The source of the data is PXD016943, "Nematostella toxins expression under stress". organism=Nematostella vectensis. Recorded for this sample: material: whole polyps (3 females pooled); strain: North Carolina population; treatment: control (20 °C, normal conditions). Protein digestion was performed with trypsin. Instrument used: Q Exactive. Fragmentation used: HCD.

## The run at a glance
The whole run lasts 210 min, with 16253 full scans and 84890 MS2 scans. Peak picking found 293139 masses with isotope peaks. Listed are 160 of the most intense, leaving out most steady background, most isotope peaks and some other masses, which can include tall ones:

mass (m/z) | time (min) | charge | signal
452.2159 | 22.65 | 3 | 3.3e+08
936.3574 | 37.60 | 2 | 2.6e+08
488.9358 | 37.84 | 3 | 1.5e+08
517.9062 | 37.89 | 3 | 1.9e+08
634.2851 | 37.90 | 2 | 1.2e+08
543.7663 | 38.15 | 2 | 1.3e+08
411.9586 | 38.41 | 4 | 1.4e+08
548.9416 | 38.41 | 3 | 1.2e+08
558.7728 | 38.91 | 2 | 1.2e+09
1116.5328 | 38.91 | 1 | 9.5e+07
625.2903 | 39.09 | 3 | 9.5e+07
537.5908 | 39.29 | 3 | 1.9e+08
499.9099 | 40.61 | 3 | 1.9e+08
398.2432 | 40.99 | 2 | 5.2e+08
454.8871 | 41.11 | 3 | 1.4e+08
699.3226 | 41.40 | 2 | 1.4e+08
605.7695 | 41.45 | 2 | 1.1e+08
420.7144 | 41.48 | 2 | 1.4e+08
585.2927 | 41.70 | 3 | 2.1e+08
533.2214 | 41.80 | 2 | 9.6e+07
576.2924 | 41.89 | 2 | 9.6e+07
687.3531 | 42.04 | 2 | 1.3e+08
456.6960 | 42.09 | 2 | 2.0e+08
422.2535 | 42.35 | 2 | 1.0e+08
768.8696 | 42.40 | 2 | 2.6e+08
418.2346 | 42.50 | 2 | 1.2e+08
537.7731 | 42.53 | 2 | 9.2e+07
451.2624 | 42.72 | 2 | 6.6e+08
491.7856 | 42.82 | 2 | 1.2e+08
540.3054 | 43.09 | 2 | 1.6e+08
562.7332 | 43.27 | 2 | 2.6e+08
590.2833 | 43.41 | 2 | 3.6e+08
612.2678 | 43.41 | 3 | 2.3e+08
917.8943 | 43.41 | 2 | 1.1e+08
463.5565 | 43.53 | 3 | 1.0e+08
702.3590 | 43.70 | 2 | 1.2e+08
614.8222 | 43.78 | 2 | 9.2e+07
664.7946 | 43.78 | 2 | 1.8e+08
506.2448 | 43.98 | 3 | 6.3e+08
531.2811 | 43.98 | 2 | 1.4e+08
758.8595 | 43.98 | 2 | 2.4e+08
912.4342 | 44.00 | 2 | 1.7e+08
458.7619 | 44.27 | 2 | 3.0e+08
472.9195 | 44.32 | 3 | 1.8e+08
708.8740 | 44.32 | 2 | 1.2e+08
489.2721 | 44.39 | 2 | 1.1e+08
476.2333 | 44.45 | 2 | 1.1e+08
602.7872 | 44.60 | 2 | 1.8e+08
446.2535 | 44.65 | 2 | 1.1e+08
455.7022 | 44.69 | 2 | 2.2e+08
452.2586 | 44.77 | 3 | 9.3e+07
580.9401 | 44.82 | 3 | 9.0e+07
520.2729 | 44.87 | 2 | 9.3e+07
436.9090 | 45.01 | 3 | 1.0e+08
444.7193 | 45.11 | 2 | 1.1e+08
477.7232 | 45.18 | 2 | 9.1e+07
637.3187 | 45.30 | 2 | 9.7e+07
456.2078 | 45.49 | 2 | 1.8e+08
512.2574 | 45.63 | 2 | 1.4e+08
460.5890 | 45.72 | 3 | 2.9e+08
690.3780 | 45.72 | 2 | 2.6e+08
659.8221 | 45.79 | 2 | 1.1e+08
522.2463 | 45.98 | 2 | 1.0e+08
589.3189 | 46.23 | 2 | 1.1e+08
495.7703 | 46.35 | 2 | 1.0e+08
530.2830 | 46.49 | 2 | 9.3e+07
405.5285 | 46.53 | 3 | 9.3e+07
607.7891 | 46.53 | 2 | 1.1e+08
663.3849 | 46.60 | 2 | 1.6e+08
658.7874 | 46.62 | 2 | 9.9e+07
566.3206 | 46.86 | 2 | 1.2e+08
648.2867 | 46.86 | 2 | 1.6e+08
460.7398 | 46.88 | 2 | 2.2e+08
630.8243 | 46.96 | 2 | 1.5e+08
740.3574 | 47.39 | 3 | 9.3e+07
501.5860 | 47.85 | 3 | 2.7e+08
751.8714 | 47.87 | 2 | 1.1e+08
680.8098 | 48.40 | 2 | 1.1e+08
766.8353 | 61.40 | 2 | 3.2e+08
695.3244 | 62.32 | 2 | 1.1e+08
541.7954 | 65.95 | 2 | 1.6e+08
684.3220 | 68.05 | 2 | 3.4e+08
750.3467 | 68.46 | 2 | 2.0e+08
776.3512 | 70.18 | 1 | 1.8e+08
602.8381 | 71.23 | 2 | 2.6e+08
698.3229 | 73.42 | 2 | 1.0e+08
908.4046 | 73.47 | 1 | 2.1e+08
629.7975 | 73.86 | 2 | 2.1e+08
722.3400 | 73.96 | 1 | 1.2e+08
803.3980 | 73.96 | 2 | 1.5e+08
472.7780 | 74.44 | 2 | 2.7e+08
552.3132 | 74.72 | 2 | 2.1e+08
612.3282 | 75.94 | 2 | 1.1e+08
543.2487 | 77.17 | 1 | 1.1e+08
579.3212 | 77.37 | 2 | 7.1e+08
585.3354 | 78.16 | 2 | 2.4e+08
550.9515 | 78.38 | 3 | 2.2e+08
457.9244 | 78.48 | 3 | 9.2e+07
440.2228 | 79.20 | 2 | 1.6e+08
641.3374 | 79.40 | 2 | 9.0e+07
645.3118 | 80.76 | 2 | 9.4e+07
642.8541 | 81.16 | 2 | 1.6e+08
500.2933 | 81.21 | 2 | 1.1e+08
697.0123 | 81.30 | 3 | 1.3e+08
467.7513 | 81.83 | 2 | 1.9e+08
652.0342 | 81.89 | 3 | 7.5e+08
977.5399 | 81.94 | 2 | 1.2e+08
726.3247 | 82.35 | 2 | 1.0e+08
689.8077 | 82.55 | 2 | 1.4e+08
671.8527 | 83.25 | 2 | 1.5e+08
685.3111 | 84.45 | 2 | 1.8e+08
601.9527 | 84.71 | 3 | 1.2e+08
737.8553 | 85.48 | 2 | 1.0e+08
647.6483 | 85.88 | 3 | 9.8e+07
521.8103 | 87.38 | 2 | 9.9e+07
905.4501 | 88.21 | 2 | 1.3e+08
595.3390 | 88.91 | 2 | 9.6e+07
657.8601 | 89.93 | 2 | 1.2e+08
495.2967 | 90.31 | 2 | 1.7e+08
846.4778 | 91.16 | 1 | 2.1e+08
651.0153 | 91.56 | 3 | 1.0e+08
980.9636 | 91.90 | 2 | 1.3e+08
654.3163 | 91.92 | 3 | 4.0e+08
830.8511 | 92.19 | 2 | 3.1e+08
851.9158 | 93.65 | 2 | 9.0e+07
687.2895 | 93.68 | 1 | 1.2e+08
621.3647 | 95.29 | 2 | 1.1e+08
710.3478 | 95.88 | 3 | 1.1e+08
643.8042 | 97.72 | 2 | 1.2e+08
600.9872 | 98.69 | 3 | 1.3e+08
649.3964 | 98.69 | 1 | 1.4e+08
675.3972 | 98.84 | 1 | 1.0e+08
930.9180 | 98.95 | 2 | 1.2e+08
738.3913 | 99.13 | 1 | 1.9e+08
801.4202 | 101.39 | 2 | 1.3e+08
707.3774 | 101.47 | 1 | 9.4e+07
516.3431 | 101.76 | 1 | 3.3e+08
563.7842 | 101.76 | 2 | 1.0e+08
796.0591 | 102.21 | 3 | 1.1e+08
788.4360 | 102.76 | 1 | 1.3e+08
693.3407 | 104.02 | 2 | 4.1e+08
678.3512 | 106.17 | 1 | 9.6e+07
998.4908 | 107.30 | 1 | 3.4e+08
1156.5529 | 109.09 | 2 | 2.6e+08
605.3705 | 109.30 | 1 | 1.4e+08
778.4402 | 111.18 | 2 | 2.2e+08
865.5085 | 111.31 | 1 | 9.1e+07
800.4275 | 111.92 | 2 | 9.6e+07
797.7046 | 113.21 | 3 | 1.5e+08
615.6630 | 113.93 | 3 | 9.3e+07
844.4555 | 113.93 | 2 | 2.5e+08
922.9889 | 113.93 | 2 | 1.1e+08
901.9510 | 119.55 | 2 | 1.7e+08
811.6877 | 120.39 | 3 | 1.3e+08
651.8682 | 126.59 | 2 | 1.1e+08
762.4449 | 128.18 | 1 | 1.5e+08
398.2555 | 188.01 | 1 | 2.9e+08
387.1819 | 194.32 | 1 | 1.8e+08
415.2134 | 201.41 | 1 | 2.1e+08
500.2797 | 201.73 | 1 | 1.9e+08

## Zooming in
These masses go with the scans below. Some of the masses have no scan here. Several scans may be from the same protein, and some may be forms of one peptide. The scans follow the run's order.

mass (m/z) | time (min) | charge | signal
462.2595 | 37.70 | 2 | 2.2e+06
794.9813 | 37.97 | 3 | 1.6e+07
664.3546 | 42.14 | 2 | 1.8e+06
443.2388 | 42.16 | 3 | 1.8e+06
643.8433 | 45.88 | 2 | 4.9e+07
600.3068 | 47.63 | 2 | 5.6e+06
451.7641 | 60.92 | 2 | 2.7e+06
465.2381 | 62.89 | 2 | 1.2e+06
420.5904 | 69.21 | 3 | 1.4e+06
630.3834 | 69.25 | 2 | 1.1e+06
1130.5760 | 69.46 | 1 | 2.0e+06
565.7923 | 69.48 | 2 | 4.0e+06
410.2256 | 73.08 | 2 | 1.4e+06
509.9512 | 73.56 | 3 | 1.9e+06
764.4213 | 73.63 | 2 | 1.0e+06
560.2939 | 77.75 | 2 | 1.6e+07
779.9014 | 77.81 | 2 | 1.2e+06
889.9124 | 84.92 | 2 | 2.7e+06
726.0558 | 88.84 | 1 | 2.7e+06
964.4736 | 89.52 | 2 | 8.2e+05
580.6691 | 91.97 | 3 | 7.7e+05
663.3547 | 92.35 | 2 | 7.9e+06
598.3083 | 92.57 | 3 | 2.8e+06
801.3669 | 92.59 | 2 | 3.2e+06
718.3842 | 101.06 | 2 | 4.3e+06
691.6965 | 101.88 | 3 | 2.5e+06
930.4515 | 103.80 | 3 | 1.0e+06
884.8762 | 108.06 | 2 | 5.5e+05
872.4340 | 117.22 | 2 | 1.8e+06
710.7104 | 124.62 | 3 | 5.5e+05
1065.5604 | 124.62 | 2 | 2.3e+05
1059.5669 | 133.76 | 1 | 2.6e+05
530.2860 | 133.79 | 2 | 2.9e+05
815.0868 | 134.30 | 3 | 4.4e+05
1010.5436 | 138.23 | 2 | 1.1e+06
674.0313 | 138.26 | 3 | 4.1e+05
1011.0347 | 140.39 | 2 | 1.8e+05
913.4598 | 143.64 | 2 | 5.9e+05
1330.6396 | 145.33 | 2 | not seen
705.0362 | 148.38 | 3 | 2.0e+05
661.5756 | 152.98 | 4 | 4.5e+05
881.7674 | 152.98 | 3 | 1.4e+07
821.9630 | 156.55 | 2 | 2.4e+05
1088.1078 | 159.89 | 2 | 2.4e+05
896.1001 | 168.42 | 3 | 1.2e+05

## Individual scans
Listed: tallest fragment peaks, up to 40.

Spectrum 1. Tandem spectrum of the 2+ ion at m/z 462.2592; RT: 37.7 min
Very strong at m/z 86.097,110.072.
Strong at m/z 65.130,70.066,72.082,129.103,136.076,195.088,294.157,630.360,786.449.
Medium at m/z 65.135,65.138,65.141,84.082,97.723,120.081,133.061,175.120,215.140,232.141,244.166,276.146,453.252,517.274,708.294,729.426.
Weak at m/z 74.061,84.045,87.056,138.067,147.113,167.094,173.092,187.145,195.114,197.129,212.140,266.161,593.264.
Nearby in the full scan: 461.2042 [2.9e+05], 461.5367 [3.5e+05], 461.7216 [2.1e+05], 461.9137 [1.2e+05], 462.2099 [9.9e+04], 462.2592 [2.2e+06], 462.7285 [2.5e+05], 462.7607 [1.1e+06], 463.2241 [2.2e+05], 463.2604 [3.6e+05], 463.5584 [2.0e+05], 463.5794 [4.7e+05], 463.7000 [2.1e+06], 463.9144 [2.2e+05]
Assigned peaks:
ion	m/z
y1	175.120
y2	232.141
y5	517.274
y6	630.360
y7	729.426
y8	786.449
b2	195.088
b3	294.157
b3-H2O	276.146
a2	167.094
a3	266.161
parent-H2O^2	453.252
imm. V	72.082
imm. E-H2O	84.045
imm. L/I	86.097
imm. H	110.072
Best candidate: HGVLGVEGR (prob. 99%)
From: procollagen-proline 3-dioxygenase (NEMVEDRAFT_v1g182009, A7RU51)

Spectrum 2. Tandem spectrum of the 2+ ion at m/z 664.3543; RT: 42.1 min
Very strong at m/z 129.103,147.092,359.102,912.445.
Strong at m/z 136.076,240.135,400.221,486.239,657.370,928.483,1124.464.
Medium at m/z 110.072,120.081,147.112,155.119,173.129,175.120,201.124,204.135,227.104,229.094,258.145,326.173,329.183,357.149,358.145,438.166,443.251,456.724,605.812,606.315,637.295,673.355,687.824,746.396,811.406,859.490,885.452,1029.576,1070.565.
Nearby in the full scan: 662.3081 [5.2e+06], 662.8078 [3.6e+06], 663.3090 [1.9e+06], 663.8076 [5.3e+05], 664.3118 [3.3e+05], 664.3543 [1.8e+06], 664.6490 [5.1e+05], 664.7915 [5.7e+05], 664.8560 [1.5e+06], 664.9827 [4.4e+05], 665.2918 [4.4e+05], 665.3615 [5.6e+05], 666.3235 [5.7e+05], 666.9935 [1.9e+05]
Assigned peaks:
ion	m/z
y4	443.251
y8	928.483
y10	1070.565
b2	258.145
b3	329.183
b4	400.221
b8	885.452
b11^2	605.812
b2-H2O	240.135
internal PEV	326.173
internal PME	358.145
internal PMEK	486.239
b11^2 M+1	606.315
Best candidate: KEAAPMEKPEVV (prob. 85%)
From: 40S ribosomal protein S15 (NEMVEDRAFT_v1g181408, A7RS93)

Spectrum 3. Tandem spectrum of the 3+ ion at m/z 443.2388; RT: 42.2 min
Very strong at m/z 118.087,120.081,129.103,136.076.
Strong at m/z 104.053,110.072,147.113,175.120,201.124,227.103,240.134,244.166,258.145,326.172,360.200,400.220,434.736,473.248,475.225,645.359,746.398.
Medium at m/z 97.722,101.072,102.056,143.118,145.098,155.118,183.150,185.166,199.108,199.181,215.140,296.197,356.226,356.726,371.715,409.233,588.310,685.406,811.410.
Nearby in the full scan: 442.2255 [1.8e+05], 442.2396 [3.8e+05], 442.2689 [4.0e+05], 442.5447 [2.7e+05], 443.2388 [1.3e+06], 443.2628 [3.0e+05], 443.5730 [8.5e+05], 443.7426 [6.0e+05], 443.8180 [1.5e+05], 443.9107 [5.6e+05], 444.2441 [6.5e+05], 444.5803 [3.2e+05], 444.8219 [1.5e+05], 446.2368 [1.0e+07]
Assigned peaks:
ion	m/z
y1	118.087
b2	258.145
b4	400.220
b2-H2O	240.134
imm. E	102.056
imm. M	104.053
Best candidate: KEAAPMEKPEVV (prob. 75%)
From: 40S ribosomal protein S15 (NEMVEDRAFT_v1g181408, A7RS93), if the peptide is right

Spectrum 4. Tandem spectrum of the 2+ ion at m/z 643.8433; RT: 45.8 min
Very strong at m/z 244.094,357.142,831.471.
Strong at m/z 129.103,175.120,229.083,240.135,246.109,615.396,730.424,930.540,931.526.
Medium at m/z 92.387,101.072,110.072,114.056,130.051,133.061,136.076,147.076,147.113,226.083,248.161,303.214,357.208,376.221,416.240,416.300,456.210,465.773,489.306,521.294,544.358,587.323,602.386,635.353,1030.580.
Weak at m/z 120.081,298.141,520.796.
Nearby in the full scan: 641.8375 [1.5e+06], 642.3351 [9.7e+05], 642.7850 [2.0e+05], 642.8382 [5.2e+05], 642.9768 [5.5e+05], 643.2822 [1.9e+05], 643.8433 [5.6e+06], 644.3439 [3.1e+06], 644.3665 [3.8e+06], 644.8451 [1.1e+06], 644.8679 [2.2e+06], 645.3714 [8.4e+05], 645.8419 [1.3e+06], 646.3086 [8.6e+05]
Assigned peaks:
ion	m/z
y1	175.120
y2	303.214
y3	416.300
y4	544.358
y5	615.396
y6	730.424
y7	831.471
y7^2	416.240
y8	930.540
y8^2	465.773
y10^2	587.323
b1	114.056
b2	229.083
b3	357.142
b4	456.210
y9-H2O^2	520.796
y9-NH3^2	521.294
internal DQ	244.094
imm. Q	101.072
Best candidate: (+42.01)-ADQVTDAQIKR (prob. 99%)
From: 40S ribosomal protein S15 (NEMVEDRAFT_v1g181408, A7RS93)

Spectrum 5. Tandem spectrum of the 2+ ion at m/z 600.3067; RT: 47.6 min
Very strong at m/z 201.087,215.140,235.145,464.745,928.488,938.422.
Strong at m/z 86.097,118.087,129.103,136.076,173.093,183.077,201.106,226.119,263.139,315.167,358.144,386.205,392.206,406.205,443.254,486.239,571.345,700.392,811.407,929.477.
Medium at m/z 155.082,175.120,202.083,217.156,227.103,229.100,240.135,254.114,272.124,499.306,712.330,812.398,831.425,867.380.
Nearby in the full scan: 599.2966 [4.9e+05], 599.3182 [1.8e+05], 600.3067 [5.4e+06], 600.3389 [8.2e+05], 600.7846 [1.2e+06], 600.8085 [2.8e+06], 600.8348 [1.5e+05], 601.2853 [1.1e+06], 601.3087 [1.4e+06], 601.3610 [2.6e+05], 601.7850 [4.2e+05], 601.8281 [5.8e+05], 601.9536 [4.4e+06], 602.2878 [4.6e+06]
Compared with scan 2, the neutral mass is about 128.10 Da lighter. Shared peaks include that scan's y4 and y8. Shifted by that mass: scan 2's b3 to 201.087 (b2 here), b4 to 272.124 (b3 here).
Assigned peaks:
ion	m/z
y1	118.087
y2	217.156
y4	443.254
y5	571.345
y6	700.392
y7	831.425
y8	928.488
y8^2	464.745
b2	201.087
b3	272.124
b2-H2O	183.077
b3-H2O	254.114
a2	173.093
internal AAP	240.135
internal PME	358.144
internal PMEK	486.239
Best candidate: EAAPMEKPEVV (prob. 99%)
From: 40S ribosomal protein S15 (NEMVEDRAFT_v1g181408, A7RS93)

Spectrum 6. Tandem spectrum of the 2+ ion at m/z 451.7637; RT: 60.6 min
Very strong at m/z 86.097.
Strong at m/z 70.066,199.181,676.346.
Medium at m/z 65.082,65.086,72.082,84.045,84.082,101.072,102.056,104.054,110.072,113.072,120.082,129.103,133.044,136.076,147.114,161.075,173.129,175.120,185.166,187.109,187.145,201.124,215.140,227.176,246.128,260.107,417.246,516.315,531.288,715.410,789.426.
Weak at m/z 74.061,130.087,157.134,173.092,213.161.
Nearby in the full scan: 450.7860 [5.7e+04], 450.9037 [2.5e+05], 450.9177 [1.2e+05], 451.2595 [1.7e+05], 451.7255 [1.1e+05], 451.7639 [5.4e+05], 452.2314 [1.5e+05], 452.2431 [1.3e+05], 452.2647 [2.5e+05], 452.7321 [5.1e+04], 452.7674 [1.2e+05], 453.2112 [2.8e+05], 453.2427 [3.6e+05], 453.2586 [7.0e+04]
Assigned peaks:
ion	m/z
y1	175.120
y3	417.246
y4	516.315
y5	676.346
y6	789.426
b2	227.176
a2	199.181
internal VI-CO	185.166
internal VI	213.161
internal C(+57.02)V	260.107
imm. V	72.082
imm. E-H2O	84.045
imm. L/I	86.097
imm. E	102.056
imm. C(cam)	133.044
Best candidate: ILC(+57.02)VIER (prob. 98%)
From: Gasdermin pore forming domain-containing protein (NEMVEDRAFT_v1g248453, A7T146)

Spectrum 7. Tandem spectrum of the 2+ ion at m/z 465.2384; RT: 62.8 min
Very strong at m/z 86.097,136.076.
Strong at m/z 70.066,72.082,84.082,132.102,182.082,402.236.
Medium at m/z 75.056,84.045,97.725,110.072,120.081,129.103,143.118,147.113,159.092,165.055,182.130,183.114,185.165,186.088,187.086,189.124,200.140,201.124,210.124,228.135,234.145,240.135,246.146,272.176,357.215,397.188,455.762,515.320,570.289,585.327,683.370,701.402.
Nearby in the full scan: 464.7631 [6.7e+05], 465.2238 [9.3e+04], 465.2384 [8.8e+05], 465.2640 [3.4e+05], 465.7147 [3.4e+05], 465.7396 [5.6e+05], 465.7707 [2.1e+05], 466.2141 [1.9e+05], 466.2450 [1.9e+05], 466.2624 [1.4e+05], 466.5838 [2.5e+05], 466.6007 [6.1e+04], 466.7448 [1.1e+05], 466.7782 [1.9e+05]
Assigned peaks:
ion	m/z
y1	182.082
b3	357.215
b5	585.327
b2-H2O	240.135
imm. V	72.082
imm. E-H2O	84.045
imm. K-NH3	84.082
imm. L/I	86.097
imm. Y	136.076
Best candidate: KEVIDYY (prob. 40%)
From: procollagen-proline 3-dioxygenase (NEMVEDRAFT_v1g182009, A7RU51), if the peptide is right

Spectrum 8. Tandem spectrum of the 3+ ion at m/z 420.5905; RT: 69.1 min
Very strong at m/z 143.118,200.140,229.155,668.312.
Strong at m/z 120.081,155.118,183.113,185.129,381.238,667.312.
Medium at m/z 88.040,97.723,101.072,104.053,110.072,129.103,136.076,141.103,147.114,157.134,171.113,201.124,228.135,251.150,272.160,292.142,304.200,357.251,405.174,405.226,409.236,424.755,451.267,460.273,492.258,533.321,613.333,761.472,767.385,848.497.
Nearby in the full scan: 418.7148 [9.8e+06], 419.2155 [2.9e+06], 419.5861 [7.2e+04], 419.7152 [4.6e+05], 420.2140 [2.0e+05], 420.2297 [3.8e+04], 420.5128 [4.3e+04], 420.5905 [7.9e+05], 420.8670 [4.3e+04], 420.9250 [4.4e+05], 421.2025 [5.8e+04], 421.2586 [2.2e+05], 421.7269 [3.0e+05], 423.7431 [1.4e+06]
Assigned peaks:
ion	m/z
y2	229.155
y3	357.251
y5^2	304.200
y7	761.472
y7^2	381.238
y8	848.497
y8^2	424.755
y9^2	460.273
b2	228.135
y9-H2O^2	451.267
a2	200.140
internal LAS	272.160
internal PGH	292.142
internal PGHI	405.226
internal PGHIK	533.321
imm. H	110.072
Best candidate: NILASPGHIKPL (prob. 99%)
From: Gasdermin pore forming domain-containing protein (NEMVEDRAFT_v1g248453, A7T146)

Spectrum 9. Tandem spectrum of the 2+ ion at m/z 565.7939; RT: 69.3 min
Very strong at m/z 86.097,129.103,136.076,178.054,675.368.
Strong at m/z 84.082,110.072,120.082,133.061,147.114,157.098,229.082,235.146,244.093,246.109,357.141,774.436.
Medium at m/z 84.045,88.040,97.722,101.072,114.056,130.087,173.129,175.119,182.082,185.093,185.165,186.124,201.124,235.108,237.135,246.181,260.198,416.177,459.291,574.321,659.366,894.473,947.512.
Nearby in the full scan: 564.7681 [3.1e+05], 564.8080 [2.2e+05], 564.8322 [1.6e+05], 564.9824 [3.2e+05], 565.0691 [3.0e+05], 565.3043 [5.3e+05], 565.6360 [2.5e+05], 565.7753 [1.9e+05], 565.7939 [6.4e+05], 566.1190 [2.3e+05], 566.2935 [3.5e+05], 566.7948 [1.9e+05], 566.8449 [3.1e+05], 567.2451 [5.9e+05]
Relative to scan 4, this peptide measures about 156.10 Da lighter. The peaks in common include that scan's b1, b2 and b3. Moved by the same mass: that scan's y2 to 147.114 (y1 here), y3 to 260.198 (y2 here), y5 to 459.291 (y4 here), y6 to 574.321 (y5 here), y7 to 675.368 (y6 here).
Assigned peaks:
ion	m/z
y1	147.114
y2	260.198
y4	459.291
y5	574.321
y6	675.368
y7	774.436
b1	114.056
b2	229.082
b3	357.141
y1-H2O	129.103
y1-NH3	130.087
internal TDAQ	416.177
imm. Q-NH3	84.045
imm. K-NH3	84.082
imm. L/I	86.097
imm. D	88.040
imm. Q	101.072
Best candidate: (+42.01)-ADQVTDAQIK (prob. 99%)
From: 40S ribosomal protein S15 (NEMVEDRAFT_v1g181408, A7RS93)

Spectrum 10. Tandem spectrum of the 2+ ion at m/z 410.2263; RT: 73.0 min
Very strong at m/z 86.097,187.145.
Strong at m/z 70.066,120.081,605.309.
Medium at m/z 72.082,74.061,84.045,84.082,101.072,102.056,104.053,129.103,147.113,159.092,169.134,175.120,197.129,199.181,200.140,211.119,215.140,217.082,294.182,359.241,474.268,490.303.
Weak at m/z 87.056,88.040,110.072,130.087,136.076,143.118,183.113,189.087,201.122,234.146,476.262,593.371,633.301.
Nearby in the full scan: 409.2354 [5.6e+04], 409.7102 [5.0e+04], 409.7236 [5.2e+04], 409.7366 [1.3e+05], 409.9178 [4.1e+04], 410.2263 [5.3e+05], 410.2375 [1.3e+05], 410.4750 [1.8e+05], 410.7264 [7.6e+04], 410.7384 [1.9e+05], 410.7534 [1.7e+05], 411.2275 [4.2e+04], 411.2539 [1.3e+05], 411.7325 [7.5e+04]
Assigned peaks:
ion	m/z
y1	175.120
y3	359.241
y4	474.268
y5	605.309
b2	215.140
b2-H2O	197.129
a1	74.061
a2	187.145
imm. L/I	86.097
imm. D	88.040
imm. M	104.053
Best candidate: TLMDLAR (prob. 95%)
From: procollagen-proline 3-dioxygenase (NEMVEDRAFT_v1g182009, A7RU51)

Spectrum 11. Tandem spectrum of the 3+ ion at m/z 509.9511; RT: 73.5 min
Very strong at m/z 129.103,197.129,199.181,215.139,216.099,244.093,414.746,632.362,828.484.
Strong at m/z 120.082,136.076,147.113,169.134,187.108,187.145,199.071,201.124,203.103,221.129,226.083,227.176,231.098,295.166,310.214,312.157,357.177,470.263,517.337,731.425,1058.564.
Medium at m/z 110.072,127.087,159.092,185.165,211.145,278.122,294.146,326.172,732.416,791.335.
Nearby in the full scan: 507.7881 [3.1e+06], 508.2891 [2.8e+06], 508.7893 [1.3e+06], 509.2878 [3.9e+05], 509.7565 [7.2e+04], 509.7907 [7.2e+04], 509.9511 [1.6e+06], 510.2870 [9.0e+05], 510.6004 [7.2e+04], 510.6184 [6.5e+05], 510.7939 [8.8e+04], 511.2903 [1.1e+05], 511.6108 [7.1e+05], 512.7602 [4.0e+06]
Assigned peaks:
ion	m/z
y1	147.113
y4	517.337
y5	632.362
y6	731.425
y7	828.484
y7^2	414.746
b2	244.093
b3	357.177
b4	470.263
y1-H2O	129.103
b2-H2O	226.083
a2	216.099
internal PVD	312.157
internal EPV	326.172
Best candidate: NELLTEPVDLKEK (prob. 99%)
From: Gasdermin pore forming domain-containing protein (NEMVEDRAFT_v1g248453, A7T146)

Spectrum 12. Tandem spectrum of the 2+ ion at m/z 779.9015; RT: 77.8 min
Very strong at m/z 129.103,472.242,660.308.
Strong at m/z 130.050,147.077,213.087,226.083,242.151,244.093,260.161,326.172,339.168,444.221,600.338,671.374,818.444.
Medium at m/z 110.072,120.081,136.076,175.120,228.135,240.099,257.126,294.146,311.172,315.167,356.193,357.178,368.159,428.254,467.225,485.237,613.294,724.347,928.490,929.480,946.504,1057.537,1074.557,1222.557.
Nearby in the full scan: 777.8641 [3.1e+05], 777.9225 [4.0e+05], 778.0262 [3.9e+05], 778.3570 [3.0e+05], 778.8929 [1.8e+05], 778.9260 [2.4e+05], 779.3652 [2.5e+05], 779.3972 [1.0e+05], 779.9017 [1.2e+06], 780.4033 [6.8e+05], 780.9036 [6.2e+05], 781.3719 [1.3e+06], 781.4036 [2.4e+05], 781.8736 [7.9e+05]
Assigned peaks:
ion	m/z
y1	147.077
y2	260.161
y4	472.242
y5	600.338
y6	671.374
y7	818.444
y8	946.504
y9	1074.557
b2	244.093
b3	357.178
b4	485.237
b5	613.294
y1-NH3	130.050
y2-H2O	242.151
y8-H2O	928.490
y8-NH3	929.480
y9-NH3	1057.537
b2-H2O	226.083
b3-H2O	339.168
b4-H2O	467.225
internal PD	213.087
internal NL	228.135
internal QQ	257.126
internal PDI	326.172
internal NLQ	356.193
imm. F	120.081
Best candidate: ENLQQQFAKPDIQ (prob. 99%)
From: procollagen-proline 3-dioxygenase (NEMVEDRAFT_v1g182009, A7RU51)

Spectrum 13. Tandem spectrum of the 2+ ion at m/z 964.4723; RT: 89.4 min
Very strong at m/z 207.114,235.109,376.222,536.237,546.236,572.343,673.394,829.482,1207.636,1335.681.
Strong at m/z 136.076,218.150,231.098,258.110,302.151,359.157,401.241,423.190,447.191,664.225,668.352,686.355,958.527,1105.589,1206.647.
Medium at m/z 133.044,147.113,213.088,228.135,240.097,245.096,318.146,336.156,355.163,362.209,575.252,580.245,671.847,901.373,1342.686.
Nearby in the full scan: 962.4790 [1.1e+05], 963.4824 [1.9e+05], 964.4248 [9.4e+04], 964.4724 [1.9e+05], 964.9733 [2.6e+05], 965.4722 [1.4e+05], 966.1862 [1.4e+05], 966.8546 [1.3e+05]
Assigned peaks:
ion	m/z
y1	147.113
y2	218.150
y4	376.222
y6	572.343
y7	673.394
y9	829.482
y10	958.527
y11	1105.589
y12	1206.647
y13	1335.681
y13^2	668.352
b2	235.109
b3	336.156
b3-H2O	318.146
b4-H2O	447.191
b5-H2O	575.252
a2	207.114
internal TE-H2O	213.088
internal TE	231.098
internal EQ-H2O	240.097
internal EQ	258.110
internal TEQ	359.157
Best candidate: SFTEQETFEGVTPVSAAK (prob. 99%)
From: procollagen-proline 3-dioxygenase (NEMVEDRAFT_v1g182009, A7RU51)

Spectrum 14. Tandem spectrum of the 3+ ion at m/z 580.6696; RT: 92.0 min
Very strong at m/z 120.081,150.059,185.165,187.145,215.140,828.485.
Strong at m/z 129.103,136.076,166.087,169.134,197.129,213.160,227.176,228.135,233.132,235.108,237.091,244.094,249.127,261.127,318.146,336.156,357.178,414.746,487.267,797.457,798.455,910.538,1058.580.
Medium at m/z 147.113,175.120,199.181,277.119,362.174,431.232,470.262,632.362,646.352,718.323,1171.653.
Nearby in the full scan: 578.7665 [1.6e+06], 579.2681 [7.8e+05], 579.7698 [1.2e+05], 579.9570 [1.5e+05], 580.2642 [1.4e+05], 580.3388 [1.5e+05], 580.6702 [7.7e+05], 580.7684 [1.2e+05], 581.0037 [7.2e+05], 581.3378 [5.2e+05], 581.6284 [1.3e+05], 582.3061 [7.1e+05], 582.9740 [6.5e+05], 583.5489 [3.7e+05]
Against scan 11, this peptide measures about 212.16 Da heavier. Shared peaks include that scan's y1, y5, y7 and y7^2.
Assigned peaks:
ion	m/z
y1	147.113
y5	632.362
y7	828.485
y7^2	414.746
y9	1058.580
y10	1171.653
b2	213.160
y1-H2O	129.103
y8-H2O^2	470.262
a2	185.165
internal LNE	357.178
Best candidate: VLNELLTEPVDLKEK (prob. 90%)
From: Gasdermin pore forming domain-containing protein (NEMVEDRAFT_v1g248453, A7T146)

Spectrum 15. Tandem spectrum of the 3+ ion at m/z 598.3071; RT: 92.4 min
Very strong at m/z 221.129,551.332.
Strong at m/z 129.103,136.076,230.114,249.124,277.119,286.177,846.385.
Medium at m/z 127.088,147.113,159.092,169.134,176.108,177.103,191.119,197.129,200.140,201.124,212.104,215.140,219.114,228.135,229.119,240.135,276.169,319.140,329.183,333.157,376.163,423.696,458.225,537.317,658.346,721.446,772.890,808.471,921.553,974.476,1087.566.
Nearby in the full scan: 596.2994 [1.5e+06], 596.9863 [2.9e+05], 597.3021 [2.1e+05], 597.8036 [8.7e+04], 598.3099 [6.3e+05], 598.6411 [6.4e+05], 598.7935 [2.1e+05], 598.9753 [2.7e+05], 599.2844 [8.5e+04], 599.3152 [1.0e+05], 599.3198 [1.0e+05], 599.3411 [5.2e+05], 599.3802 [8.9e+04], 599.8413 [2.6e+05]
Assigned peaks:
ion	m/z
y2	319.140
y3	376.163
y7	846.385
y7^2	423.696
y8	974.476
y9	1087.566
y11^2	658.346
y13^2	772.890
b2	249.124
a2	221.129
internal TQV	329.183
internal TQVE	458.225
imm. Y	136.076
Best candidate: TFTQVEIKPEMIGHY (prob. 99%)
From: 40S ribosomal protein S15 (NEMVEDRAFT_v1g181408, A7RS93)

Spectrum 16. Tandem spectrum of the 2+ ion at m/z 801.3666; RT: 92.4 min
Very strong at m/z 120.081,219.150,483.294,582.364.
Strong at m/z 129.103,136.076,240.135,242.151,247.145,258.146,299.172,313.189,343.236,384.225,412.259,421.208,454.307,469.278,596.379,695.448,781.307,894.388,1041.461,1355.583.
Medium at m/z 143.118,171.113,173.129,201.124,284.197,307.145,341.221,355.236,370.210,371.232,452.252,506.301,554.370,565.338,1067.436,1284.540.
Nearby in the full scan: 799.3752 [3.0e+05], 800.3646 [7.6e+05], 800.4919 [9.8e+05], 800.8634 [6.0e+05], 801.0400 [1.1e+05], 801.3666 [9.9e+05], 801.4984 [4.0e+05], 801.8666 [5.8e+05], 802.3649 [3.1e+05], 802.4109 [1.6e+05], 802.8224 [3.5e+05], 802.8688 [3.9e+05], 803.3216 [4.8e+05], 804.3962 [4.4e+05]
Assigned peaks:
ion	m/z
y2	307.145
y6	781.307
y7	894.388
y8	1041.461
y10	1284.540
y11	1355.583
b2	247.145
y1-H2O	129.103
a2	219.150
imm. F	120.081
Best candidate: FVADQFISEEEC(+57.02)K (prob. 99%)
From: procollagen-proline 3-dioxygenase (NEMVEDRAFT_v1g182009, A7RU51)

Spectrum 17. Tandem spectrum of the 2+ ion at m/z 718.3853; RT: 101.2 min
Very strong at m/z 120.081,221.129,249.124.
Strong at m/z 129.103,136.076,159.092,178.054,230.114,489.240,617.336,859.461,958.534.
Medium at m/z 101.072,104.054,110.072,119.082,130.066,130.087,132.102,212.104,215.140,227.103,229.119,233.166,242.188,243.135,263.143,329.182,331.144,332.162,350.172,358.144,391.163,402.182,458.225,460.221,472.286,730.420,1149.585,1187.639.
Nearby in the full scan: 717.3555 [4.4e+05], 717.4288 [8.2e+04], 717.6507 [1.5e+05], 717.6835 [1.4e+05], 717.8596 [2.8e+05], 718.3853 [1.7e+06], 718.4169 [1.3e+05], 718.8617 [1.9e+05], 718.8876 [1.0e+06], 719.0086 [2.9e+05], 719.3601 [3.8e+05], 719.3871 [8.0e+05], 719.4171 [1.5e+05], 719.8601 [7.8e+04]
Compared with scan 15, the neutral mass is about 357.14 Da lighter. The peaks in common include scan 15's b2. Moved by the same mass: scan 15's y7 to 489.240 (y4 here), y8 to 617.336 (y5 here), y9 to 730.420 (y6 here).
Assigned peaks:
ion	m/z
y1	132.102
y2	263.143
y4	489.240
y5	617.336
y6	730.420
y7	859.461
y8	958.534
y10	1187.639
b2	249.124
b3	350.172
b3-H2O	332.162
b4-H2O	460.221
a2	221.129
internal TQ-H2O	212.104
internal EI-CO	215.140
internal PE	227.103
internal VE	229.119
internal TQ	230.114
internal IK	242.188
internal EI	243.135
internal TQV	329.182
internal PEM	358.144
internal TQVE	458.225
imm. Q	101.072
imm. M	104.054
imm. F	120.081
Best candidate: TFTQVEIKPEMI (prob. 99%)
From: 40S ribosomal protein S15 (NEMVEDRAFT_v1g181408, A7RS93)

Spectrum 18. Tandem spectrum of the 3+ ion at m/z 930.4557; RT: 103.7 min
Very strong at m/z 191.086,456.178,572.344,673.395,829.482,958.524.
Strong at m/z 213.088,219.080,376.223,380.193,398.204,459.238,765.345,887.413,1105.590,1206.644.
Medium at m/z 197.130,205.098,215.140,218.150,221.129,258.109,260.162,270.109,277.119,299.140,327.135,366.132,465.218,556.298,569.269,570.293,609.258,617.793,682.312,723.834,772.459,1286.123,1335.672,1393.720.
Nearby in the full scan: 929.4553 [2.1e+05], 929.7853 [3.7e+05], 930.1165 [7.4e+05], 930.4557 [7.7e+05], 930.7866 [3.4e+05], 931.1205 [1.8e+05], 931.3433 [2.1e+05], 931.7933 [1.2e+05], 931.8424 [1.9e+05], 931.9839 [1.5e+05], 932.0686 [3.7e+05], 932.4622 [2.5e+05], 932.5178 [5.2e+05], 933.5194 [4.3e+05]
Assigned peaks:
ion	m/z
y2	218.150
y4	376.223
y6	572.344
y7	673.395
y8	772.459
y9	829.482
y10	958.524
y11	1105.590
y12	1206.644
y13	1335.672
b2	219.080
b9-H2O^2	465.218
a2	191.086
internal PV	197.130
internal PD	213.088
internal EQ	258.109
internal PDG	270.109
internal FE	277.119
internal PDGK	398.204
Best candidate: SMPDGKPFSFTEQETFEGVTPVSAAK with an M+2 precursor (prob. 90%)
From: procollagen-proline 3-dioxygenase (NEMVEDRAFT_v1g182009, A7RU51)

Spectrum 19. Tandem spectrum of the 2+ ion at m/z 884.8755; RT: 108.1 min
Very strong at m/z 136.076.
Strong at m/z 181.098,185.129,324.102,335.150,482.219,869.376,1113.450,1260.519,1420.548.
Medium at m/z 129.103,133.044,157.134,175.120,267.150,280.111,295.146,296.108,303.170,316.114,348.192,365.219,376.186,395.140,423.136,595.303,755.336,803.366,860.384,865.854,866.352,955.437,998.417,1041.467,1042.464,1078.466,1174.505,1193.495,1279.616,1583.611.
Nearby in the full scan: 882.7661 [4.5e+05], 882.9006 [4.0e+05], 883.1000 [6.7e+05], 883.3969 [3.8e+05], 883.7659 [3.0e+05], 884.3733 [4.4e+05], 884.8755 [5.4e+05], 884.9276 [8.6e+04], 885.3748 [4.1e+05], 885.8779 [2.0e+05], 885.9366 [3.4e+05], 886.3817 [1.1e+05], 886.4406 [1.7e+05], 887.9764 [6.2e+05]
Assigned peaks:
ion	m/z
y1	175.120
y6	803.366
y7	860.384
y9	1078.466
y10	1193.495
b3	316.114
imm. C(cam)	133.044
Best candidate: EDAFLDSMGPC(+57.02)QGWR (prob. 90%)
From: Gasdermin pore forming domain-containing protein (NEMVEDRAFT_v1g248453, A7T146)

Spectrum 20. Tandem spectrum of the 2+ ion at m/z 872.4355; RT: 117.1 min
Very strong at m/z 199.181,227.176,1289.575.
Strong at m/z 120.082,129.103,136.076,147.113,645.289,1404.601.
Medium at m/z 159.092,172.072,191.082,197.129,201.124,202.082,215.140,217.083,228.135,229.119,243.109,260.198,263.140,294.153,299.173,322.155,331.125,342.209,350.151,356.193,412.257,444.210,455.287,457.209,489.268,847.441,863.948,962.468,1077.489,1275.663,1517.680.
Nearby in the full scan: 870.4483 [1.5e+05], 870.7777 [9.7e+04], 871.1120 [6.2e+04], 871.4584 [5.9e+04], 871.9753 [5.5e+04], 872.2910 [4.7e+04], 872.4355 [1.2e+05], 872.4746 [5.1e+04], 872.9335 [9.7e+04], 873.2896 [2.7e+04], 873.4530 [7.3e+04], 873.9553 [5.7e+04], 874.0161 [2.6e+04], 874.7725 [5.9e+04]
Assigned peaks:
ion	m/z
y1	147.113
y2	260.198
y4	489.268
y7	847.441
y8	962.468
y9	1077.489
y11	1289.575
y11^2	645.289
y12	1404.601
y13	1517.680
b2	227.176
b4	455.287
y1-H2O	129.103
a2	199.181
internal LD-CO	201.124
internal NL	228.135
internal LD	229.119
Best candidate: LLLDPDDDNMIDNLK (prob. 99%)
From: procollagen-proline 3-dioxygenase (NEMVEDRAFT_v1g182009, A7RU51)

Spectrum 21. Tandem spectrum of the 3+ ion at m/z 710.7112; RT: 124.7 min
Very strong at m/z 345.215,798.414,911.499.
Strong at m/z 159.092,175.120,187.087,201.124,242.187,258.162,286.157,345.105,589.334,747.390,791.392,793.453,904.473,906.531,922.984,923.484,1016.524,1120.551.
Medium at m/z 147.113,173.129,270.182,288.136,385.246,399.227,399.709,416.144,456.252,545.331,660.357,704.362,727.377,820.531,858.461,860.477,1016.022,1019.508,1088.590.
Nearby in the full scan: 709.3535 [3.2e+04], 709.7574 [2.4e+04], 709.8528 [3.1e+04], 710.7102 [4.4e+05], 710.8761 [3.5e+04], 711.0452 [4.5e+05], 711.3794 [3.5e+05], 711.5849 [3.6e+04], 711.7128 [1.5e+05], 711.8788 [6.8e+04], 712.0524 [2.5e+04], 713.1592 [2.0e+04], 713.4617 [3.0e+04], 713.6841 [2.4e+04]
Assigned peaks:
ion	m/z
y1	175.120
y5	589.334
y6	704.362
y7	791.392
y8	904.473
y9	1019.508
y10	1120.551
y17^2	923.484
b6	727.377
b7	798.414
b7^2	399.709
b8	911.499
b8^2	456.252
internal ALVT	385.246
Best candidate: QREEALALVTDLSDSLVDR (prob. 99%)
From: N-alpha-acetyltransferase 15, NatA auxiliary subunit (NEMVEDRAFT_v1g107042, A7S752)

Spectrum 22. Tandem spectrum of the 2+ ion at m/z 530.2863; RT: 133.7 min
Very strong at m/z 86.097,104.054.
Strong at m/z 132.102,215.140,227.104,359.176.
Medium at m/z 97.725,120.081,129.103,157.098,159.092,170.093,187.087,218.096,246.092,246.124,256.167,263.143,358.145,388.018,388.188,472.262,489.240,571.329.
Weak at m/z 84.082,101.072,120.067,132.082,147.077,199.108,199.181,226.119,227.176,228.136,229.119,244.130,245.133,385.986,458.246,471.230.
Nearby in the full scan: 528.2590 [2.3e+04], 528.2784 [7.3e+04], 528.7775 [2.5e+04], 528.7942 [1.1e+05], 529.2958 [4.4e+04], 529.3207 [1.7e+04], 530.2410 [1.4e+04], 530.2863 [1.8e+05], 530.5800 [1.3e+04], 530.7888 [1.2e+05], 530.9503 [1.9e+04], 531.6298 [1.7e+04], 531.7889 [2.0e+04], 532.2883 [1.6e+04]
Assigned peaks:
ion	m/z
y1	132.102
y2	263.143
y4	489.240
b2	246.092
b3	359.176
b4	472.262
b5	571.329
y2-H2O	245.133
y4-H2O	471.230
a2	218.096
internal PE-CO	199.108
internal II-CO	199.181
internal PE	227.104
internal II	227.176
internal PEM	358.145
imm. L/I	86.097
imm. M	104.054
Best candidate: NMIIVPEMI (prob. 99%)
From: 40S ribosomal protein S15 (NEMVEDRAFT_v1g181408, A7RS93)

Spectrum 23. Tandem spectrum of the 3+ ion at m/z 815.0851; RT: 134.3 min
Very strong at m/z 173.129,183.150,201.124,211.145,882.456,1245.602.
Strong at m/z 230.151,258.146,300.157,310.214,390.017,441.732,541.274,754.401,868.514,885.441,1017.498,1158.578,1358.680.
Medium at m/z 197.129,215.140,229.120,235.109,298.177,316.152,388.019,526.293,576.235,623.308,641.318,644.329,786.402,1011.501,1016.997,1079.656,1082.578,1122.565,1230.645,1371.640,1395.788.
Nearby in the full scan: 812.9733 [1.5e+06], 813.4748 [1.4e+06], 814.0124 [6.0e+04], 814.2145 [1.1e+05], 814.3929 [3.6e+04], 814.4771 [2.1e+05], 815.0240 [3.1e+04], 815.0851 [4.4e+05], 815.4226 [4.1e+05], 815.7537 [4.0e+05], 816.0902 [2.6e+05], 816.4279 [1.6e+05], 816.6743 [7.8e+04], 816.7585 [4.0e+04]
Assigned peaks:
ion	m/z
y4	541.274
y7	882.456
y7^2	441.732
y8	1011.501
y9	1158.578
y10	1245.602
y10^2	623.308
y11	1358.680
y17^2	1016.997
b2	201.124
b3	298.177
y2-H2O	258.146
a2	173.129
internal LP-CO	183.150
internal LP	211.145
internal DL	229.120
internal SF	235.109
internal PIV	310.214
internal VTD	316.152
internal PIVTD	526.293
internal PIVTDD	641.318
y17^2 M+1	1017.498
Best candidate: SLPIVTDDLMISFEPMLHQEK (prob. 90%)
From: procollagen-proline 3-dioxygenase (NEMVEDRAFT_v1g182009, A7RU51)

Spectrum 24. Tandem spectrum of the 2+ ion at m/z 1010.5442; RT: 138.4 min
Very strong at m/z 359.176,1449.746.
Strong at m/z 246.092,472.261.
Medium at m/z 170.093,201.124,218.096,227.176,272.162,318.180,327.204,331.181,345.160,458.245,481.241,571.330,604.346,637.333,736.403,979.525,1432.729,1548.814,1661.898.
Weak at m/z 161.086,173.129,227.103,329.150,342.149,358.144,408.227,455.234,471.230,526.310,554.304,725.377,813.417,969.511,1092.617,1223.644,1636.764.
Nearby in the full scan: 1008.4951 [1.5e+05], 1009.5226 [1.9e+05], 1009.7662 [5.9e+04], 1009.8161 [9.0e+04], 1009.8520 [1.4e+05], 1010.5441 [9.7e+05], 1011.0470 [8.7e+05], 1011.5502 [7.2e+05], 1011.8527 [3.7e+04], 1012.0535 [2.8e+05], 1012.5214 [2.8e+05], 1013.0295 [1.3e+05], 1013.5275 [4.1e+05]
Compared with scan 22, the neutral mass is about 960.52 Da heavier. Shared peaks include that scan's b2, b3, b4 and b5. Shifted by that mass: scan 22's y1 to 1092.617 (y11 here), y2 to 1223.644 (y12 here), y4 to 1449.746 (y14 here).
Assigned peaks:
ion	m/z
y3	318.180
y4	481.241
y6	637.333
y7	736.403
y10	979.525
y11	1092.617
y12	1223.644
y14	1449.746
y14^2	725.377
y15	1548.814
y16	1661.898
b2	246.092
b3	359.176
b4	472.261
b5	571.330
y14-NH3	1432.729
b3-NH3	342.149
b4-NH3	455.234
b5-NH3	554.304
a2	218.096
a3	331.181
internal PE	227.103
internal II	227.176
internal PEM	358.144
internal PEMI	471.230
Best candidate: NMIIVPEMIGSVVGVYNGK (prob. 99%)
From: 40S ribosomal protein S15 (NEMVEDRAFT_v1g181408, A7RS93)

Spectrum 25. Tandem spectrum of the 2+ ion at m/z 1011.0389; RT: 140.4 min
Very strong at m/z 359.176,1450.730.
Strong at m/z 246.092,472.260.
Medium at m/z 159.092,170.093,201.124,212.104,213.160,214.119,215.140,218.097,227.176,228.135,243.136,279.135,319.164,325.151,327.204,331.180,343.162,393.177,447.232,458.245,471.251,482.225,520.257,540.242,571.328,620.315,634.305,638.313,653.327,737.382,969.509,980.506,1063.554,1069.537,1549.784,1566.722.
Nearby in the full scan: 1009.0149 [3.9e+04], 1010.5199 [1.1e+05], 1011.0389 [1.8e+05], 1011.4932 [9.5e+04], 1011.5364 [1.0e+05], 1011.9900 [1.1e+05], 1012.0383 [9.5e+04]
Compared with scan 24, the neutral mass is about 0.99 Da heavier. Shared peaks include that scan's b2, b3, b4 and b5. Shifted by that mass: that scan's y3 to 319.164, y4 to 482.225, y6 to 638.313, y7 to 737.382, y10 to 980.506.
Assigned peaks:
ion	m/z
y3	319.164
y4	482.225
y6	638.313
y7	737.382
y10	980.506
y14	1450.730
y15	1549.784
b2	246.092
b3	359.176
b4	472.260
b5	571.328
a2	218.097
a3	331.180
internal IV	213.160
internal II	227.176
Best candidate: NMIIVPEMIGSVVGVYN(+0.98)GK (prob. 90%)
From: 40S ribosomal protein S15 (NEMVEDRAFT_v1g181408, A7RS93)

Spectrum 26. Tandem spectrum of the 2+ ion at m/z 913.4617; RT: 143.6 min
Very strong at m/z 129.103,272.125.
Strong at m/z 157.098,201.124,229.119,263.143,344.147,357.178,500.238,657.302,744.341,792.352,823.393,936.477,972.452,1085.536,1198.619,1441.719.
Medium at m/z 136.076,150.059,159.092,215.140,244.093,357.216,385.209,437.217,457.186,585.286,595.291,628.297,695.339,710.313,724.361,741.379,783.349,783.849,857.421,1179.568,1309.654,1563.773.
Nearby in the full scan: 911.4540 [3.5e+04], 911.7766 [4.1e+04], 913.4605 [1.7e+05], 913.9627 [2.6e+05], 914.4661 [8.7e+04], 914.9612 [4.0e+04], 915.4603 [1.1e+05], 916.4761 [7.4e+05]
Assigned peaks:
ion	m/z
y1	150.059
y2	263.143
y5	657.302
y6	744.341
y7	857.421
y8	972.452
y9	1085.536
y10	1198.619
y12	1441.719
b2	157.098
b3	272.125
b4	385.209
b5	500.238
b6	628.297
b7	741.379
b14	1563.773
y11-NH3	1309.654
b7-NH3	724.361
a2	129.103
a4	357.216
internal LS	201.124
internal DL	229.119
internal DQ	244.093
internal DLD	344.147
internal LDQ	357.178
Best candidate: GVDLDQLLDLSHEQLM (prob. 99%)
From: 40S ribosomal protein S15 (NEMVEDRAFT_v1g181408, A7RS93)

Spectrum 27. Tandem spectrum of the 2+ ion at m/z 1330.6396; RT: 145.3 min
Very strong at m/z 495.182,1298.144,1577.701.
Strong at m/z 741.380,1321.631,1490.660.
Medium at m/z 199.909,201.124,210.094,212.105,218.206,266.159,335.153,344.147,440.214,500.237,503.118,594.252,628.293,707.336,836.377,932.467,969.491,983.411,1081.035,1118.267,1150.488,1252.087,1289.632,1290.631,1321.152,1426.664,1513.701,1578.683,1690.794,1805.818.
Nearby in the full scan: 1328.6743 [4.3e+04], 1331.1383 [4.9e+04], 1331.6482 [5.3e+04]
Assigned peaks:
ion	m/z
y2	335.153
y3	495.182
y4	594.252
y5	707.336
y6	836.377
y7	983.411
y11	1490.660
y12	1577.701
y13	1690.794
y14	1805.818
y20^2	1252.087
b5	500.237
b6	628.293
b7	741.380
b9	969.491
y11-CH4SO	1426.664
y12-CH4SO	1513.701
b12-NH3	1289.632
parent-CH4SO^2	1298.144
parent-NH3^2	1321.631
internal LS	201.124
internal DLD	344.147
b12-NH3 M+1	1290.631
Best candidate: GVDLDQLLDLSHEQLM(+15.99)ELVC(+57.02)C(+57.02)R with an M+1 precursor (prob. 99%)
From: 40S ribosomal protein S15 (NEMVEDRAFT_v1g181408, A7RS93)

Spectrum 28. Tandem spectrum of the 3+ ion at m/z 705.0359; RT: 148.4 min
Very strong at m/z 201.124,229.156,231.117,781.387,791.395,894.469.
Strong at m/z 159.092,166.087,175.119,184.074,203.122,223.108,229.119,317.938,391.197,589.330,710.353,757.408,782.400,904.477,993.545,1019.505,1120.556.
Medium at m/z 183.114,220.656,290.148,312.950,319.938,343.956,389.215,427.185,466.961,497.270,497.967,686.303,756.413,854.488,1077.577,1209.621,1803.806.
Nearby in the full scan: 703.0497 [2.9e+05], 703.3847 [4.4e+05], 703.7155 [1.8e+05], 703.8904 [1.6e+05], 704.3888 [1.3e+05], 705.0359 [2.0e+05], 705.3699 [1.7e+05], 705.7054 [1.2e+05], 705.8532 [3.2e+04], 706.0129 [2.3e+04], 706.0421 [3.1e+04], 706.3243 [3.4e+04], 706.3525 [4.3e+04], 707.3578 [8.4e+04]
Relative to scan 21, this peptide measures about 17.03 Da lighter. Recurring here: scan 21's y1, y5, y7, y8, y9 and y10. Shifted by that mass, divided by the ion's charge: that scan's b6 to 710.353, b7 to 781.387, b7^2 to 391.197, b8 to 894.469.
Assigned peaks:
ion	m/z
y1	175.119
y2	290.148
y3	389.215
y5	589.330
y7	791.395
y8	904.477
y9	1019.505
y10	1120.556
b6	710.353
b7	781.387
b7^2	391.197
b8	894.469
b9	993.545
b9^2	497.270
b11	1209.621
b10-NH3	1077.577
internal VT-H2O	183.114
internal VT	201.124
internal DL	229.119
Best candidate: (-17.03)-QREEALALVTDLSDSLVDR (prob. 99%)
From: N-alpha-acetyltransferase 15, NatA auxiliary subunit (NEMVEDRAFT_v1g107042, A7S752)

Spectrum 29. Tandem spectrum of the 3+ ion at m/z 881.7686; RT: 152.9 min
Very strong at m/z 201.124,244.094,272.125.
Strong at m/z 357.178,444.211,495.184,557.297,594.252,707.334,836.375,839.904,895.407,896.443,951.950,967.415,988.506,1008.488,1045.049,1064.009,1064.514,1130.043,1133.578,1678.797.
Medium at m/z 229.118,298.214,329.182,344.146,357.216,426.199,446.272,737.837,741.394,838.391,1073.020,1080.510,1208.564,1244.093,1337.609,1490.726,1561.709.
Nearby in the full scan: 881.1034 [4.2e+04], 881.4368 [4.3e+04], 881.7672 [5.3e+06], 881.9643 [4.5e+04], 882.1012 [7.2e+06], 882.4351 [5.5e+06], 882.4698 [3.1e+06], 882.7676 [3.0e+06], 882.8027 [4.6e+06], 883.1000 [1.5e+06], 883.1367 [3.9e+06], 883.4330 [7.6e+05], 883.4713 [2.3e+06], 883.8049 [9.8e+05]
Against scan 26, this peptide measures about 817.38 Da heavier. The peaks in common include scan 26's b3. Shifted by that mass: that scan's y1 to 967.415 (y7 here), y2 to 1080.510 (y8 here), y6 to 1561.709 (y12 here).
Assigned peaks:
ion	m/z
y3	495.184
y4	594.252
y5	707.334
y6	836.375
y7	967.415
y8	1080.510
y9	1208.564
y10	1337.609
y11^2	737.837
y12	1561.709
y14^2	895.407
y15^2	951.950
y16^2	1008.488
y18^2	1130.043
y20^2	1244.093
b3	272.125
y17-NH3^2	1064.009
internal DL	229.118
internal DQ	244.094
internal DLD	344.146
internal LDQ	357.178
y17-NH3^2 M+1	1064.514
Best candidate: GVDLDQLLDLSHEQLMELVC(+57.02)C(+57.02)R (prob. 99%)
From: 40S ribosomal protein S15 (NEMVEDRAFT_v1g181408, A7RS93)
Probable co-eluting peptide: SLQDIIAILGMDELSEDDKLTVAR [z=3] - b2 201.124, b3 329.182, b4 444.211, y4 446.272, b5 557.297, y10 1133.578, y15 1678.797

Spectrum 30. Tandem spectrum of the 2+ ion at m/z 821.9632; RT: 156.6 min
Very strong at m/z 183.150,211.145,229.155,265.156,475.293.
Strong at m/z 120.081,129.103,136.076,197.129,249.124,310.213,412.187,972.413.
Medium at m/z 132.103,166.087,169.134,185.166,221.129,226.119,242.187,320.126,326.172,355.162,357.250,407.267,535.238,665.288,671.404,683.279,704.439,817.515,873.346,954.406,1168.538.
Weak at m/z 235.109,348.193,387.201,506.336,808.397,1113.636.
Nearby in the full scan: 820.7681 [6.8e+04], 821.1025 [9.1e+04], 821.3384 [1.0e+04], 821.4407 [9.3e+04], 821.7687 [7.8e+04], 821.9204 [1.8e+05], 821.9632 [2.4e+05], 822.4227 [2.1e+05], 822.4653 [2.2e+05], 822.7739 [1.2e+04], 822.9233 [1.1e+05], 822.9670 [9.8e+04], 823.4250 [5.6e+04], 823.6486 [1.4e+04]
Assigned peaks:
ion	m/z
y1	132.103
y2	229.155
y3	357.250
y6	704.439
y7	817.515
y12^2	671.404
y2-H2O	211.145
y10-H2O	1113.636
b8-H2O	808.397
internal DPL	326.172
internal LSF	348.193
imm. F	120.081
Best candidate: VSDPLDQALSFLKPL (prob. 90%)
From: N-alpha-acetyltransferase 15, NatA auxiliary subunit (NEMVEDRAFT_v1g107042, A7S752)

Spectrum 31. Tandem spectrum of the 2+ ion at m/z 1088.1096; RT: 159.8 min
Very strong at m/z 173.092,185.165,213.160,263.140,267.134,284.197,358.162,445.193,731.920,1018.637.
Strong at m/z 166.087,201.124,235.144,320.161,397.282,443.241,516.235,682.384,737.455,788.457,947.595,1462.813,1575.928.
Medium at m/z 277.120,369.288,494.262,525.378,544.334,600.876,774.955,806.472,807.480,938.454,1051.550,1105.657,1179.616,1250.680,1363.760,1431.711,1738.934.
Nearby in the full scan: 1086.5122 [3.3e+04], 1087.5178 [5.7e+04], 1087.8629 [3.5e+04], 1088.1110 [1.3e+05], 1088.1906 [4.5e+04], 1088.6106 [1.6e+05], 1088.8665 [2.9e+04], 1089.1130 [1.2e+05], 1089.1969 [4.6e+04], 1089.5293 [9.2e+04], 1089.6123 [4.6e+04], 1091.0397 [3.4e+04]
Assigned peaks:
ion	m/z
y1	166.087
y2	267.134
b2	213.160
b3	284.197
b4	397.282
b5	525.378
b7	737.455
b9	947.595
b10	1018.637
b11	1105.657
b14	1462.813
b14^2	731.920
b15	1575.928
b15^2	788.457
b16	1738.934
y3-H2O	320.161
b11-H2O^2	544.334
b12-H2O^2	600.876
a2	185.165
a4	369.288
internal AT	173.092
internal SL	201.124
internal YV-CO	235.144
internal YV	263.140
internal LED	358.162
internal SLED	445.193
internal PDPLA	494.262
Best candidate: VLALKPDPLASLEDIYVATF (prob. 99%)
From: Gasdermin pore forming domain-containing protein (NEMVEDRAFT_v1g248453, A7T146)

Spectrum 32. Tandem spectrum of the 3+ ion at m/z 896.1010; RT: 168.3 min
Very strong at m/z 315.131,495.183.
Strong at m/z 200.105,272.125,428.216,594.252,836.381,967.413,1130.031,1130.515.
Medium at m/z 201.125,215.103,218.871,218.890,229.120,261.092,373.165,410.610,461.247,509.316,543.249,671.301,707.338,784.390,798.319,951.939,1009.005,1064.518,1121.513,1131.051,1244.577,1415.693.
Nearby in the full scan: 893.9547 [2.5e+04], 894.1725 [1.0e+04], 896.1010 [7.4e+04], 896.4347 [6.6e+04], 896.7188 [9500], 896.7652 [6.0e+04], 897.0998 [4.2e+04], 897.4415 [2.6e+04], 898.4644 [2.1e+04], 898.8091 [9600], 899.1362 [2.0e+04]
Against scan 29, this peptide measures about 43.00 Da heavier. Recurring here: that scan's y3, y4, y5, y6, y7, y15^2 and y18^2. Moved by the same mass: scan 29's b3 to 315.131.
Assigned peaks:
ion	m/z
y3	495.183
y4	594.252
y5	707.338
y6	836.381
y7	967.413
y15^2	951.939
y18^2	1130.031
b2	200.105
b3	315.131
b4	428.216
b5	543.249
b6	671.301
b7	784.390
y18-NH3^2	1121.513
internal LS	201.125
internal VD	215.103
internal DL	229.120
internal ME	261.092
Best candidate: (+43.01)-GVDLDQLLDLSHEQLMELVC(+57.02)C(+57.02)R (prob. 90%)
From: 40S ribosomal protein S15 (NEMVEDRAFT_v1g181408, A7RS93)

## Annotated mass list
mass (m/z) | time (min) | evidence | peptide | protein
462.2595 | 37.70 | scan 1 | HGVLGVEGR | procollagen-proline 3-dioxygenase (A7RU51)
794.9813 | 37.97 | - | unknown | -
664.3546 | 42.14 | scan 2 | KEAAPMEKPEVV | 40S ribosomal protein S15 (A7RS93)
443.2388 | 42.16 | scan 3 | KEAAPMEKPEVV (uncertain) | 40S ribosomal protein S15 (A7RS93), if the peptide is right
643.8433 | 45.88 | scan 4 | (+42.01)-ADQVTDAQIKR | 40S ribosomal protein S15 (A7RS93)
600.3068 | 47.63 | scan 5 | EAAPMEKPEVV | 40S ribosomal protein S15 (A7RS93)
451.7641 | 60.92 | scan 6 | ILC(+57.02)VIER | Gasdermin pore forming domain-containing protein (A7T146)
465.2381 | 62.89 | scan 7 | KEVIDYY (only a guess) | procollagen-proline 3-dioxygenase (A7RU51), if the peptide is right
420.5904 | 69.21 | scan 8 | NILASPGHIKPL | Gasdermin pore forming domain-containing protein (A7T146)
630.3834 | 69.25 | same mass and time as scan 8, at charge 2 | NILASPGHIKPL | Gasdermin pore forming domain-containing protein (A7T146)
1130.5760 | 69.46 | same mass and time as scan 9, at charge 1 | (+42.01)-ADQVTDAQIK | 40S ribosomal protein S15 (A7RS93)
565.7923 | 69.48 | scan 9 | (+42.01)-ADQVTDAQIK | 40S ribosomal protein S15 (A7RS93)
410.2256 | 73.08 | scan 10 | TLMDLAR | procollagen-proline 3-dioxygenase (A7RU51)
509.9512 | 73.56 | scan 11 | NELLTEPVDLKEK | Gasdermin pore forming domain-containing protein (A7T146)
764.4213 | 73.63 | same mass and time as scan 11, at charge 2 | NELLTEPVDLKEK | Gasdermin pore forming domain-containing protein (A7T146)
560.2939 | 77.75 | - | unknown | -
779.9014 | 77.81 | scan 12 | ENLQQQFAKPDIQ | procollagen-proline 3-dioxygenase (A7RU51)
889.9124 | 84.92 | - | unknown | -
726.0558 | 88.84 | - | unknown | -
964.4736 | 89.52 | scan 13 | SFTEQETFEGVTPVSAAK | procollagen-proline 3-dioxygenase (A7RU51)
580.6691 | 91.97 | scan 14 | VLNELLTEPVDLKEK | Gasdermin pore forming domain-containing protein (A7T146)
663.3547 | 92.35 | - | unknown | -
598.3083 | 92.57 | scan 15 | TFTQVEIKPEMIGHY | 40S ribosomal protein S15 (A7RS93)
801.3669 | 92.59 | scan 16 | FVADQFISEEEC(+57.02)K | procollagen-proline 3-dioxygenase (A7RU51)
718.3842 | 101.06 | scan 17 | TFTQVEIKPEMI | 40S ribosomal protein S15 (A7RS93)
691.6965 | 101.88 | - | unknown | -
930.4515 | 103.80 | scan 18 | SMPDGKPFSFTEQETFEGVTPVSAAK with an M+2 precursor | procollagen-proline 3-dioxygenase (A7RU51)
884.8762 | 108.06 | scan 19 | EDAFLDSMGPC(+57.02)QGWR | Gasdermin pore forming domain-containing protein (A7T146)
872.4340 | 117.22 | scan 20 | LLLDPDDDNMIDNLK | procollagen-proline 3-dioxygenase (A7RU51)
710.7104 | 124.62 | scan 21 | QREEALALVTDLSDSLVDR | N-alpha-acetyltransferase 15, NatA auxiliary subunit (A7S752)
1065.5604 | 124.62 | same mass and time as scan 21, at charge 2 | QREEALALVTDLSDSLVDR | N-alpha-acetyltransferase 15, NatA auxiliary subunit (A7S752)
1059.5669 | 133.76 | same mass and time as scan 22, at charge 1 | NMIIVPEMI | 40S ribosomal protein S15 (A7RS93)
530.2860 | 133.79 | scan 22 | NMIIVPEMI | 40S ribosomal protein S15 (A7RS93)
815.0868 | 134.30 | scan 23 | SLPIVTDDLMISFEPMLHQEK | procollagen-proline 3-dioxygenase (A7RU51)
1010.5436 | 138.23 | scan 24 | NMIIVPEMIGSVVGVYNGK | 40S ribosomal protein S15 (A7RS93)
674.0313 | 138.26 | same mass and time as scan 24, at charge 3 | NMIIVPEMIGSVVGVYNGK | 40S ribosomal protein S15 (A7RS93)
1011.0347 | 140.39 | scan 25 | NMIIVPEMIGSVVGVYN(+0.98)GK | 40S ribosomal protein S15 (A7RS93)
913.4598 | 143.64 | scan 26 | GVDLDQLLDLSHEQLM | 40S ribosomal protein S15 (A7RS93)
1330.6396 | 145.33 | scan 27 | GVDLDQLLDLSHEQLM(+15.99)ELVC(+57.02)C(+57.02)R with an M+1 precursor | 40S ribosomal protein S15 (A7RS93)
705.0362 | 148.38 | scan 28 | (-17.03)-QREEALALVTDLSDSLVDR | N-alpha-acetyltransferase 15, NatA auxiliary subunit (A7S752)
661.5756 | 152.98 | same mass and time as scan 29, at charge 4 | GVDLDQLLDLSHEQLMELVC(+57.02)C(+57.02)R | 40S ribosomal protein S15 (A7RS93)
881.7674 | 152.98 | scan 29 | GVDLDQLLDLSHEQLMELVC(+57.02)C(+57.02)R | 40S ribosomal protein S15 (A7RS93)
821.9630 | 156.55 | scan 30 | VSDPLDQALSFLKPL | N-alpha-acetyltransferase 15, NatA auxiliary subunit (A7S752)
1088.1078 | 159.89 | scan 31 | VLALKPDPLASLEDIYVATF | Gasdermin pore forming domain-containing protein (A7T146)
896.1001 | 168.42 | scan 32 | (+43.01)-GVDLDQLLDLSHEQLMELVC(+57.02)C(+57.02)R | 40S ribosomal protein S15 (A7RS93)

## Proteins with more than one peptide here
- Scans 1, 10, 12, 13, 16, 18, 20 and 23: 8 peptides of procollagen-proline 3-dioxygenase (NEMVEDRAFT_v1g182009, A7RU51). These scans cover residues 10-30, 141-155, 245-264, 277-302, 438-446 and 483-495 of its 500 residues. Scan 7 may belong here too.
- Scans 2, 4, 5, 9, 15, 17, 22, 24, 25, 26, 27, 29 and 32: 10 peptides of 40S ribosomal protein S15 (NEMVEDRAFT_v1g181408, A7RS93). These scans cover residues 2-12, 23-44, 69-80 and 86-119 of its 149 residues. Scan 3 may belong here too.
- Scans 6, 8, 11, 14, 19 and 31: 6 peptides of Gasdermin pore forming domain-containing protein (NEMVEDRAFT_v1g248453, A7T146). These scans cover residues 34-40, 58-72, 294-305, 326-340 and 448-467 of its 472 residues.
- Scans 21, 28 and 30: 2 peptides of N-alpha-acetyltransferase 15, NatA auxiliary subunit (NEMVEDRAFT_v1g107042, A7S752). These scans cover residues 638-652 and 766-784 of its 825 residues.